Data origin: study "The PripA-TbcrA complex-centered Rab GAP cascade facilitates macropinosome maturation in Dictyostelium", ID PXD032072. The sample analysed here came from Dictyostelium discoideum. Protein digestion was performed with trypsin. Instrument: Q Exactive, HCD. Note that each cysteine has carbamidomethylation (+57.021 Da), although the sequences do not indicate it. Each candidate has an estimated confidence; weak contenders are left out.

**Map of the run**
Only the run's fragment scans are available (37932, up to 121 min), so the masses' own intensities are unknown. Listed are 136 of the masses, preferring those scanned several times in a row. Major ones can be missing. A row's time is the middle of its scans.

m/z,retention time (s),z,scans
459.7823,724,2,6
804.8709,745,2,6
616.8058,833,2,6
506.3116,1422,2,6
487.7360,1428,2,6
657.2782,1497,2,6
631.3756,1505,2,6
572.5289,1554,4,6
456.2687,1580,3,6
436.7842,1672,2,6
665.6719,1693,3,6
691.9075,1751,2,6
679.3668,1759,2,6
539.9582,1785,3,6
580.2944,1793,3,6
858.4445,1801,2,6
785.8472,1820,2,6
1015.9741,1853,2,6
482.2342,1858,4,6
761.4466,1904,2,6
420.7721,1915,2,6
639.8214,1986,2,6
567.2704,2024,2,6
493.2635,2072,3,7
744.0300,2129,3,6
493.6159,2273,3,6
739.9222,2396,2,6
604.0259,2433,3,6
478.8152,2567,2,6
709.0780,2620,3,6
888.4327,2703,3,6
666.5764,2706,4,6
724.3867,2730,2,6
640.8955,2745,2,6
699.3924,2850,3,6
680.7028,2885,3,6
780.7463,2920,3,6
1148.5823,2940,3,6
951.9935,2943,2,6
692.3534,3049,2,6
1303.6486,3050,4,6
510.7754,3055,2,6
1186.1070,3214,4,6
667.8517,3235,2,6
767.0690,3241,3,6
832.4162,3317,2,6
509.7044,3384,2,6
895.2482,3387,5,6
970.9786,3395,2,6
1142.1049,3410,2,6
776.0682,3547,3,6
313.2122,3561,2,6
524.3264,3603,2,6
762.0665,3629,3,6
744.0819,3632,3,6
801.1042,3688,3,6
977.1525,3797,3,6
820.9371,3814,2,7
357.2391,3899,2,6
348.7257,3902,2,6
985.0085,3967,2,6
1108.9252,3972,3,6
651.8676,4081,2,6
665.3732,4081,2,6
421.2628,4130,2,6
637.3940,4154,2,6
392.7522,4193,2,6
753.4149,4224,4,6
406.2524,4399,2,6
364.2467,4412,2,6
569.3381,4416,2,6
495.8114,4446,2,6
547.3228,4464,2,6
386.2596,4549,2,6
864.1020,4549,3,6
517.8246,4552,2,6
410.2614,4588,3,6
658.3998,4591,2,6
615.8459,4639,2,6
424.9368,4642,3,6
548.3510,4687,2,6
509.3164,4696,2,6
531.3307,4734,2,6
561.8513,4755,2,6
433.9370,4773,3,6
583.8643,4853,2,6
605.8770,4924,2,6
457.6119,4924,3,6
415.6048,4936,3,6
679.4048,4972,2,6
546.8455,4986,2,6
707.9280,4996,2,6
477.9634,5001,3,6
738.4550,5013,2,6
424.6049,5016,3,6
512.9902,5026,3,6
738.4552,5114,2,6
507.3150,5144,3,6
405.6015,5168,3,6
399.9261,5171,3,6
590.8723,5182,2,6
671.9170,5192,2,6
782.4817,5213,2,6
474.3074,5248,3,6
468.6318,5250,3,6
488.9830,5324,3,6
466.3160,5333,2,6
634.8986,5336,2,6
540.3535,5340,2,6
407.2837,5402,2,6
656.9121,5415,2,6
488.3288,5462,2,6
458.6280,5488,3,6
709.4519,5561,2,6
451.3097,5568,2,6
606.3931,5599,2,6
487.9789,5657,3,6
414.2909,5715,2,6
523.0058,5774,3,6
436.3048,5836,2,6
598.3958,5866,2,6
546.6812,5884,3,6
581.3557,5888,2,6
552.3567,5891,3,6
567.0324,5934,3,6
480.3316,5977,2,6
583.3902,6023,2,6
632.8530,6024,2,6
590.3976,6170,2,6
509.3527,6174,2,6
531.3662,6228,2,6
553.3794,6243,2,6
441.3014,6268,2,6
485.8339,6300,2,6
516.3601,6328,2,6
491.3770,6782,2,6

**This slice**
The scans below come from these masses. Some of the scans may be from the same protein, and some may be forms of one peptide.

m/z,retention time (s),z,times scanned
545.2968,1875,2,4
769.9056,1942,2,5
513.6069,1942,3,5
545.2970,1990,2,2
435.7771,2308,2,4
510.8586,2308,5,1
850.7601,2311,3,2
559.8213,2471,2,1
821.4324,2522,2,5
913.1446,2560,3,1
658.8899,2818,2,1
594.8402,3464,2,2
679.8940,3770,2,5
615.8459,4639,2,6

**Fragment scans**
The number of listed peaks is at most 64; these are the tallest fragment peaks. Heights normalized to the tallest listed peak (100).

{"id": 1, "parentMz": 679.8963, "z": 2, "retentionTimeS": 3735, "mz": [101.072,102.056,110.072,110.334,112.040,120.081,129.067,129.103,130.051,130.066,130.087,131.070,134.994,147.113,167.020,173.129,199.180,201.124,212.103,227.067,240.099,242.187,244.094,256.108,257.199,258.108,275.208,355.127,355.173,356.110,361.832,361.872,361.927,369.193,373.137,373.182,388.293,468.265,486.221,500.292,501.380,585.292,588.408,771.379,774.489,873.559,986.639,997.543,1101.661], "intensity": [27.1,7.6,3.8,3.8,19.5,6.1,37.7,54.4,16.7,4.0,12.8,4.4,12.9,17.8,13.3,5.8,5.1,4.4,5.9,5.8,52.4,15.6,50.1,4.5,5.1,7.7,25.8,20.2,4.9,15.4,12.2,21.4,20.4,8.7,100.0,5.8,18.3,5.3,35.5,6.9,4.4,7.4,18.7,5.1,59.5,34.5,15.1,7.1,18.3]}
Fragment ions: {"147.113": "y1+ +K", "275.208": "y2+ +K", "388.293": "y3+ +I", "501.380": "y4+ +I", "588.408": "y5+ +S", "774.489": "y6+ +W", "873.559": "y7+ +V", "986.639": "y8+ +L", "1101.661": "y9+ +D", "130.051": "b1+ +[+42.0106]-S", "258.108": "b2+ +Q", "373.137": "b3+ +D", "486.221": "b4+ +L", "585.292": "b5+ +V", "771.379": "b6+ +W", "129.103": "y1-H2O+", "130.087": "y1-NH3+", "257.199": "y2-H2O+", "240.099": "b2-H2O+", "355.127": "b3-H2O+", "356.110": "b3-NH3+", "102.056": "a1+", "173.129": "int SI-CO", "201.124": "int SI", "242.187": "int IK", "244.094": "int QD", "101.072": "immonium Q"}
Top candidate: [+42.0106]-SQDLVWSIIKK (prob. 99%)
Protein: Large ribosomal subunit protein eL28 (rpl28, Q9GS21)

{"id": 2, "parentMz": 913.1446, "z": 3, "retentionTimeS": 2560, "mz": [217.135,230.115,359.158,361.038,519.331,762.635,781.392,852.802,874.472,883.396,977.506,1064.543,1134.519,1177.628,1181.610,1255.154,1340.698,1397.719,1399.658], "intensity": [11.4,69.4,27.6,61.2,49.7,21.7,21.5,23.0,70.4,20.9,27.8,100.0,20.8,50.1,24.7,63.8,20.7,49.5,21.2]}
Fragment ions: {"519.331": "y4+", "977.506": "y8+", "1064.543": "y9+ +S", "1177.628": "y10+ +I", "1340.698": "y11+ +Y", "230.115": "b2+ +TQ", "359.158": "b3+ +E", "1397.719": "b12+", "1181.610": "y20-NH3++"}
Top candidate: TQEIIRPTNTENYISNETNPFKK (prob. 90%)
Protein: Transmembrane protein (DDB_G0272232, B0M0Q3)

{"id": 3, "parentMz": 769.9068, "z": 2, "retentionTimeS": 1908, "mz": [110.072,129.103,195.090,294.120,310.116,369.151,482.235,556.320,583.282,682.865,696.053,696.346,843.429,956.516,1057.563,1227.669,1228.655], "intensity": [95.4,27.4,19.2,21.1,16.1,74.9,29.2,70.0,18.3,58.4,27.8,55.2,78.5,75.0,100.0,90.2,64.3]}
Fragment ions: {"556.320": "y5+", "843.429": "y8+ +SAE", "956.516": "y9+ +L", "1057.563": "y10+ +T", "1227.669": "y12+ +GL", "682.865": "y13++ +H", "369.151": "b4+", "482.235": "b5+ +L", "583.282": "b6+ +T", "294.120": "b3-H2O+", "195.090": "int HG", "110.072": "immonium H"}
Top candidate: SSHGLTLSAEPGNLR (prob. 99%)
Protein: Large ribosomal subunit protein eL28 (rpl28, Q9GS21)

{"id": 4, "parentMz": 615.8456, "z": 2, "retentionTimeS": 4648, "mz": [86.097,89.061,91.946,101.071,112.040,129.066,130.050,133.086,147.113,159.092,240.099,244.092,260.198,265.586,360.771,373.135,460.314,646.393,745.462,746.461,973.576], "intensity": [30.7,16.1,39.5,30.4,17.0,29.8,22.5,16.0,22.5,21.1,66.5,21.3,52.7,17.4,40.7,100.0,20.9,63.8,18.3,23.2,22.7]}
Against scan 1, this peptide measures about 128.10 Da lighter. The peaks in common include scan 1's b1+, b3+ and y1+. Moved by the same mass: that scan's y3+ to 260.198 (y2+ here), y5+ to 460.314 (y4+ here), y6+ to 646.393 (y5+ here), y7+ to 745.462 (y6+ here), y9+ to 973.576 (y8+ here).
Fragment ions: {"147.113": "y1+ +K", "260.198": "y2+ +I", "460.314": "y4+ +SI", "646.393": "y5+ +W", "745.462": "y6+ +V", "973.576": "y8+ +DL", "130.050": "b1+ +[+42.0106]-S", "373.135": "b3+ +QD", "240.099": "b2-H2O+", "244.092": "int QD", "86.097": "immonium L/I", "101.071": "immonium Q", "159.092": "immonium W"}
Top candidate: [+42.0106]-SQDLVWSIIK (prob. 99%)
Protein: Large ribosomal subunit protein eL28 (rpl28, Q9GS21)

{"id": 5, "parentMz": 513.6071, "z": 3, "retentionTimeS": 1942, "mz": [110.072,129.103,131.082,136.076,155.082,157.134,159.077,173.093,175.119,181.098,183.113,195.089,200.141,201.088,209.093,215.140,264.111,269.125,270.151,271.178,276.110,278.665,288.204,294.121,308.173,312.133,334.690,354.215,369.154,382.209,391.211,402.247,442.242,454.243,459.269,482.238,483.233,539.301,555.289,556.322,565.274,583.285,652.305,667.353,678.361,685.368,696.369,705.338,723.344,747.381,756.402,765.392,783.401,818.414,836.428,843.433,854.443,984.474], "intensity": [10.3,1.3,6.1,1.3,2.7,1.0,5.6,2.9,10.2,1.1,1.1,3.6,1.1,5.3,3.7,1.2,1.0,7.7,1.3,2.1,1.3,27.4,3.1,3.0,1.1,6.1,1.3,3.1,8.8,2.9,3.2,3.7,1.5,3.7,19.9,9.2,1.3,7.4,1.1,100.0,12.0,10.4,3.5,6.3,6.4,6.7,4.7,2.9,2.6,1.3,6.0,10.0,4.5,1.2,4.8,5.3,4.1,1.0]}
The same neutral mass as scan 3, in a different charge state. Shared peaks include scan 3's b4+, b5+, b6+, y5+ and y8+.
Fragment ions: {"175.119": "y1+ +R", "288.204": "y2+ +L", "402.247": "y3+ +N", "459.269": "y4+ +G", "556.322": "y5+ +P", "278.665": "y5++", "685.368": "y6+ +E", "756.402": "y7+ +A", "843.433": "y8+ +S", "312.133": "b3+ +SSH", "369.154": "b4+ +G", "482.238": "b5+ +L", "583.285": "b6+ +T", "696.369": "b7+ +L", "783.401": "b8+ +S", "854.443": "b9+ +A", "271.178": "y2-NH3+", "442.242": "y4-NH3+", "539.301": "y5-NH3+", "270.151": "y5-NH3++", "667.353": "y6-H2O+", "294.121": "b3-H2O+", "565.274": "b6-H2O+", "678.361": "b7-H2O+", "765.392": "b8-H2O+", "836.428": "b9-H2O+", "454.243": "a5+", "555.289": "a6+", "131.082": "int SA-CO", "155.082": "int PG", "159.077": "int SA", "173.093": "int AE-CO", "195.089": "int HG", "201.088": "int AE", "215.140": "int LT", "269.125": "int PGN", "308.173": "int HGL", "382.209": "int PGNL", "110.072": "immonium H"}
Top candidate: SSHGLTLSAEPGNLR (prob. 99%)
Protein: Large ribosomal subunit protein eL28 (rpl28, Q9GS21)

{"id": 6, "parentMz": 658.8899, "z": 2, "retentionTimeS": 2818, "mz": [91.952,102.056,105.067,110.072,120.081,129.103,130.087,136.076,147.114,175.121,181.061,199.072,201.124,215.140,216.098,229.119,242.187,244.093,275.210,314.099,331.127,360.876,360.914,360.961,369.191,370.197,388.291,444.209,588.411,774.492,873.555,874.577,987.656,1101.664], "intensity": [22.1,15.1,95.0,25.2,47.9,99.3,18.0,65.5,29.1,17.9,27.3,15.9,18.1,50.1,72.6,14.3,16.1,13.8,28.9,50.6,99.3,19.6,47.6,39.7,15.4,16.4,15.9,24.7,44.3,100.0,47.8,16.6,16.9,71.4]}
Relative to scan 1, the neutral mass is about 42.01 Da lighter. The peaks in common include that scan's y1+, y2+, y3+, y5+, y6+, y7+ and y9+. Shifted by that mass: scan 1's b2+ to 216.098, b3+ to 331.127, b4+ to 444.209.
Fragment ions: {"147.114": "y1+ +K", "275.210": "y2+ +K", "388.291": "y3+ +I", "588.411": "y5+ +SI", "774.492": "y6+ +W", "873.555": "y7+ +V", "1101.664": "y9+ +DL", "216.098": "b2+ +SQ", "331.127": "b3+ +D", "444.209": "b4+ +L", "129.103": "y1-H2O+", "130.087": "y1-NH3+", "199.072": "b2-NH3+", "314.099": "b3-NH3+", "201.124": "int SI", "229.119": "int DL", "242.187": "int IK", "244.093": "int QD"}
Top candidate: SQDLVWSIIKK (prob. 99%)
Protein: Large ribosomal subunit protein eL28 (rpl28, Q9GS21)

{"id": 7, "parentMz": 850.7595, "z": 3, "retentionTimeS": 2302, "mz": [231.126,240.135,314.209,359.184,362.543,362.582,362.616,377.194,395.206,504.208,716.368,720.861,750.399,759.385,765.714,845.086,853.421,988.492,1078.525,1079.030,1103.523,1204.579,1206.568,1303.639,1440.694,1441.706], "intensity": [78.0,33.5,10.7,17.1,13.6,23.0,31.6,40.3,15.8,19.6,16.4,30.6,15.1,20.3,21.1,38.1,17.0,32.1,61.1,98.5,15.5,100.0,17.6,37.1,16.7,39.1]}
Fragment ions: {"759.385": "y6+", "988.492": "y9+ +TAG", "1103.523": "y10+ +D", "1204.579": "y11+ +T", "1303.639": "y12+ +V", "1440.694": "y13+ +H", "720.861": "y13++", "1078.525": "y20++", "395.206": "b3+ +EKH", "240.135": "b2-H2O+", "377.194": "b3-H2O+", "845.086": "precursor-NH3+++", "504.208": "int PGSFD", "1079.030": "y20++ isotope"}
Top candidate: EKHPGSFDIVHVTDTAGHQFATR (prob. 90%)
Protein: Small ribosomal subunit protein eS4 (rps4, P51405)

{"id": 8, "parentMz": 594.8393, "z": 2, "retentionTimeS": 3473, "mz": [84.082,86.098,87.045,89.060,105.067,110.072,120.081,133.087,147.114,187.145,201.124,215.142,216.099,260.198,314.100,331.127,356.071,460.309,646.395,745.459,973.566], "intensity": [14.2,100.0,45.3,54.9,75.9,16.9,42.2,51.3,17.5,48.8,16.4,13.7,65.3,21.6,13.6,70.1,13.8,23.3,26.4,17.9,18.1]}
Relative to scan 4, this peptide measures about 42.01 Da lighter. Recurring here: that scan's y1+, y2+, y4+, y5+, y6+ and y8+. Shifted by that mass: scan 4's b3+ to 331.127.
Fragment ions: {"147.114": "y1+ +K", "260.198": "y2+ +I", "460.309": "y4+ +SI", "646.395": "y5+ +W", "745.459": "y6+ +V", "973.566": "y8+ +DL", "216.099": "b2+ +SQ", "331.127": "b3+ +D", "314.100": "b3-NH3+", "201.124": "int SI", "84.082": "immonium K-NH3", "86.098": "immonium L/I"}
Top candidate: SQDLVWSIIK (prob. 99%)
Protein: Large ribosomal subunit protein eL28 (rpl28, Q9GS21)

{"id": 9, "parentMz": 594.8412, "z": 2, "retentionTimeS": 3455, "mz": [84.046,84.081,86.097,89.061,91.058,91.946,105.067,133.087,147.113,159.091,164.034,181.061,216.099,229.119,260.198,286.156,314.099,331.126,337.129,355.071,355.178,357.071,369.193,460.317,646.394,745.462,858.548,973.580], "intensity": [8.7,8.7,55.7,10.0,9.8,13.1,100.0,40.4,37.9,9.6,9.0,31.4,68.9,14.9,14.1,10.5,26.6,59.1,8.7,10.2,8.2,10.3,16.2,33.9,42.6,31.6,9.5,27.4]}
Same precursor as scan 8 and at about the same time. Shared peaks include scan 8's b2+, b3+, y1+, y2+, y4+, y5+, y6+ and y8+.
Fragment ions: {"147.113": "y1+ +K", "260.198": "y2+ +I", "460.317": "y4+ +SI", "646.394": "y5+ +W", "745.462": "y6+ +V", "858.548": "y7+ +L", "973.580": "y8+ +D", "216.099": "b2+ +SQ", "331.126": "b3+ +D", "314.099": "b3-NH3+", "229.119": "int DL", "286.156": "int VW", "84.046": "immonium Q-NH3", "84.081": "immonium K-NH3", "86.097": "immonium L/I", "159.091": "immonium W"}
Top candidate: SQDLVWSIIK (prob. 99%)
Protein: Large ribosomal subunit protein eL28 (rpl28, Q9GS21)

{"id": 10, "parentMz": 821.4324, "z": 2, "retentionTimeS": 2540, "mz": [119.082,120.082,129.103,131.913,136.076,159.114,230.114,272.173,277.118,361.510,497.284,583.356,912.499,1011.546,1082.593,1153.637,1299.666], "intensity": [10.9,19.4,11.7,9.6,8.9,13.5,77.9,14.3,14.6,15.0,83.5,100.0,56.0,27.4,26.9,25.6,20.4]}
Fragment ions: {"272.173": "y2+ +PR", "583.356": "y5+ +PTL", "1299.666": "y12+", "230.114": "b2+ +TQ"}
Top candidate: TQISQDIASDPTLPR (prob. 90%)
Protein: DNA-directed RNA polymerase subunit (rpb9, Q55GG8)

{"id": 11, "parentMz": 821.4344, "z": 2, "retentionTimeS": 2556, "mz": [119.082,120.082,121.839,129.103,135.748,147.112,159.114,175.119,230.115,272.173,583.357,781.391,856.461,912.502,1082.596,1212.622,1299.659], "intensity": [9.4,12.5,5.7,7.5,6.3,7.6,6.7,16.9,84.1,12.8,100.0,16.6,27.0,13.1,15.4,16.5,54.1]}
The same precursor as scan 10 and at about the same time. Recurring here: scan 10's b2+, y2+, y5+ and y12+.
Fragment ions: {"175.119": "y1+ +R", "272.173": "y2+ +P", "583.357": "y5+ +PTL", "856.461": "y8+ +ASD", "1212.622": "y11+ +QDI", "1299.659": "y12+ +S", "230.115": "b2+ +TQ"}
Top candidate: TQISQDIASDPTLPR (prob. 99%)
Protein: DNA-directed RNA polymerase subunit (rpb9, Q55GG8)

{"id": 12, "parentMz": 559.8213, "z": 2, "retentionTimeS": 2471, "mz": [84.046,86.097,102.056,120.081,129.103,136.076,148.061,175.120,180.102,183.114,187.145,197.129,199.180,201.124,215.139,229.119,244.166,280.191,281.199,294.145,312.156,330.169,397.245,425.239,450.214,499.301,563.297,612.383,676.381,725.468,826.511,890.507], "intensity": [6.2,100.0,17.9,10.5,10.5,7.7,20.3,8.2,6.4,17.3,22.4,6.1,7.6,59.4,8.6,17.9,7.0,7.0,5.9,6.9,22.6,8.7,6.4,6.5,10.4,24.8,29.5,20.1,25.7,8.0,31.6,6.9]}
Fragment ions: {"175.120": "y1+ +R", "450.214": "y3+ +M[+15.9949]Q", "563.297": "y4+ +L", "676.381": "y5+ +I", "890.507": "y7+ +TL", "229.119": "b2+ +EV", "330.169": "b3+ +T", "499.301": "y4-CH4SO+", "612.383": "y5-CH4SO+", "725.468": "y6-CH4SO+", "826.511": "y7-CH4SO+", "312.156": "b3-H2O+", "425.239": "b4-H2O+", "102.056": "a1+", "201.124": "a2+", "187.145": "int TL-CO", "197.129": "int TL-H2O", "215.139": "int TL", "84.046": "immonium E-H2O", "86.097": "immonium L/I"}
Top candidate: EVTLILM[+15.9949]QR (prob. 99%)
Protein: Small ribosomal subunit protein eS4 (rps4, P51405)

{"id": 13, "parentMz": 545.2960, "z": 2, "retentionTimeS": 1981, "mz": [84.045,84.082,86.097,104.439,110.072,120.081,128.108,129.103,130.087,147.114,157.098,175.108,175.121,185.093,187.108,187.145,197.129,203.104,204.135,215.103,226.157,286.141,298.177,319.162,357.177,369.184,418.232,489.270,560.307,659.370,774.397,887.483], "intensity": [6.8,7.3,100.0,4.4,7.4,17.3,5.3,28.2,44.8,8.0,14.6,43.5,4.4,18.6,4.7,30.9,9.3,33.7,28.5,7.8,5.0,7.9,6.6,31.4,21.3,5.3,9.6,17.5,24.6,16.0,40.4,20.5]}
Fragment ions: {"147.114": "y1+ +K", "204.135": "y2+ +G", "319.162": "y3+ +N[+0.9840]", "418.232": "y4+ +V", "489.270": "y5+ +A", "560.307": "y6+ +A", "659.370": "y7+ +V", "774.397": "y8+ +D", "887.483": "y9+ +I", "203.104": "b2+ +TT", "129.103": "y1-H2O+", "130.087": "y1-NH3+", "187.108": "y2-NH3+", "185.093": "b2-H2O+", "298.177": "b3-H2O+", "175.108": "a2+", "215.103": "int DV", "286.141": "int DVA", "357.177": "int DVAA", "84.082": "immonium K-NH3", "86.097": "immonium L/I"}
Top candidate: TTIDVAAVN[+0.9840]GK (prob. 99%)
Protein: Large ribosomal subunit protein eL28 (rpl28, Q9GS21)

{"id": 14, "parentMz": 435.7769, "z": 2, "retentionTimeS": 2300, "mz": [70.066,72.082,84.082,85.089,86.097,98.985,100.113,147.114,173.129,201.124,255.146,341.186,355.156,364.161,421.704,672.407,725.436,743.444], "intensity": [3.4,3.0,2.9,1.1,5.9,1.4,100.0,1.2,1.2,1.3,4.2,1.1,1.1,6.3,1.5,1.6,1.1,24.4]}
Fragment ions: no ion series assigned
Top candidate: not identified

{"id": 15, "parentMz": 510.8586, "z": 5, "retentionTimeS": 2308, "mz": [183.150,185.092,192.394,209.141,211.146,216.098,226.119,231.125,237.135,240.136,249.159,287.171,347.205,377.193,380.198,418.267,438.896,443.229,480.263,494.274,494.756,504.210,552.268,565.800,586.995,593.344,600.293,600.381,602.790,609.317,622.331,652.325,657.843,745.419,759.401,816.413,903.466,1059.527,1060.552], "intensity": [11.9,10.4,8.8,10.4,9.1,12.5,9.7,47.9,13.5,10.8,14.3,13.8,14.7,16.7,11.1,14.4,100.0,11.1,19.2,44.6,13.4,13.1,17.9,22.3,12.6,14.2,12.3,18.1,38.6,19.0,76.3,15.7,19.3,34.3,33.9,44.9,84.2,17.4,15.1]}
Fragment ions: {"347.205": "y3+ +ATR", "494.274": "y4+ +F", "622.331": "y5+ +Q", "759.401": "y6+ +H", "380.198": "y6++", "816.413": "y7+ +G", "494.756": "y9++ +TA", "552.268": "y10++ +D", "602.790": "y11++ +T", "652.325": "y12++ +V", "240.136": "b2-H2O+", "377.193": "b3-H2O+", "504.210": "int PGSFD"}
Top candidate: EKHPGSFDIVHVTDTAGHQFATR (prob. 90%)
Protein: Small ribosomal subunit protein eS4 (rps4, P51405)

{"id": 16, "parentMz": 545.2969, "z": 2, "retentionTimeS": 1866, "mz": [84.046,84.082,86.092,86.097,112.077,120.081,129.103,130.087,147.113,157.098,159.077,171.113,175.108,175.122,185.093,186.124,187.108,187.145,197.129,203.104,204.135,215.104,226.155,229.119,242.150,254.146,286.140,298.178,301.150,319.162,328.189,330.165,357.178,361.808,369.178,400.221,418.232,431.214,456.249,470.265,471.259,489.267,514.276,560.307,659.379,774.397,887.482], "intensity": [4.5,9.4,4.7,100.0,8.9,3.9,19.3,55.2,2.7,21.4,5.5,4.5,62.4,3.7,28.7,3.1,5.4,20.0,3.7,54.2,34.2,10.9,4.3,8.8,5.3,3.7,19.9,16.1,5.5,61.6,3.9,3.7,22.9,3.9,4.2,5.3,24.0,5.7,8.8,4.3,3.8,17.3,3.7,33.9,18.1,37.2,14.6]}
The same precursor as scan 13, but 2 min earlier. Recurring here: that scan's y2+, y3+, y4+, y5+, y6+, y7+, y8+ and y9+.
Fragment ions: {"147.113": "y1+ +K", "204.135": "y2+ +G", "319.162": "y3+ +N[+0.9840]", "418.232": "y4+ +V", "489.267": "y5+ +A", "560.307": "y6+ +A", "659.379": "y7+ +V", "774.397": "y8+ +D", "887.482": "y9+ +I", "203.104": "b2+ +TT", "431.214": "b4+ +ID", "129.103": "y1-H2O+", "130.087": "y1-NH3+", "186.124": "y2-H2O+", "187.108": "y2-NH3+", "301.150": "y3-H2O+", "400.221": "y4-H2O+", "185.093": "b2-H2O+", "298.178": "b3-H2O+", "175.108": "a2+", "171.113": "int VA", "215.104": "int DV", "229.119": "int ID", "242.150": "int VAA", "286.140": "int DVA", "328.189": "int IDV", "330.165": "int TID", "357.178": "int DVAA", "84.082": "immonium K-NH3", "86.097": "immonium L/I"}
Top candidate: TTIDVAAVN[+0.9840]GK (prob. 99%)
Protein: Large ribosomal subunit protein eL28 (rpl28, Q9GS21)

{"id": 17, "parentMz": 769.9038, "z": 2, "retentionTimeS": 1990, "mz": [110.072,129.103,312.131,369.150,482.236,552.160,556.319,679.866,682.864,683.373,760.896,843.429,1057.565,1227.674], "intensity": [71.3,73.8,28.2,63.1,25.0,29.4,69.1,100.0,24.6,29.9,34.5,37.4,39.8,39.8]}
The same precursor as scan 3. Recurring here: that scan's b4+, b5+, y5+, y8+, y10+, y12+ and y13++.
Fragment ions: {"556.319": "y5+", "843.429": "y8+ +SAE", "1057.565": "y10+ +TL", "1227.674": "y12+ +GL", "682.864": "y13++ +H", "312.131": "b3+ +SSH", "369.150": "b4+ +G", "482.236": "b5+ +L", "760.896": "precursor-H2O++", "110.072": "immonium H"}
Top candidate: SSHGLTLSAEPGNLR (prob. 90%)
Protein: Large ribosomal subunit protein eL28 (rpl28, Q9GS21)

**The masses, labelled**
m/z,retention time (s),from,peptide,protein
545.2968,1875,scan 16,TTIDVAAVN[+0.9840]GK,rpl28
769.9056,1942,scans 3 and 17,SSHGLTLSAEPGNLR,rpl28
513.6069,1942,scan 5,SSHGLTLSAEPGNLR,rpl28
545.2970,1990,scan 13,TTIDVAAVN[+0.9840]GK,rpl28
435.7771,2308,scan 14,unknown,-
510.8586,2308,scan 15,EKHPGSFDIVHVTDTAGHQFATR,rps4
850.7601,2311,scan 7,EKHPGSFDIVHVTDTAGHQFATR,rps4
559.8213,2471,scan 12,EVTLILM[+15.9949]QR,rps4
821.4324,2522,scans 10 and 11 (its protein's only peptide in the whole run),TQISQDIASDPTLPR,rpb9 (rests on one peptide)
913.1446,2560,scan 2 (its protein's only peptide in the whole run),TQEIIRPTNTENYISNETNPFKK,Transmembrane protein (B0M0Q3) (rests on one peptide)
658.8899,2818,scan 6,SQDLVWSIIKK,rpl28
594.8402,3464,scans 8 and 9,SQDLVWSIIK,rpl28
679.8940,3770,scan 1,[+42.0106]-SQDLVWSIIKK,rpl28
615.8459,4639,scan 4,[+42.0106]-SQDLVWSIIK,rpl28

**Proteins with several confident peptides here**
- Scans 1, 3, 4, 5, 6, 8, 9, 13, 16 and 17: 4 peptides of Large ribosomal subunit protein eL28 (rpl28, Q9GS21). These scans cover residues 2-12, 19-33 and 47-57 of its 132 residues.
- Scans 7, 12 and 15: 2 peptides of Small ribosomal subunit protein eS4 (rps4, P51405). These scans cover residues 60-68 and 199-221 of its 267 residues.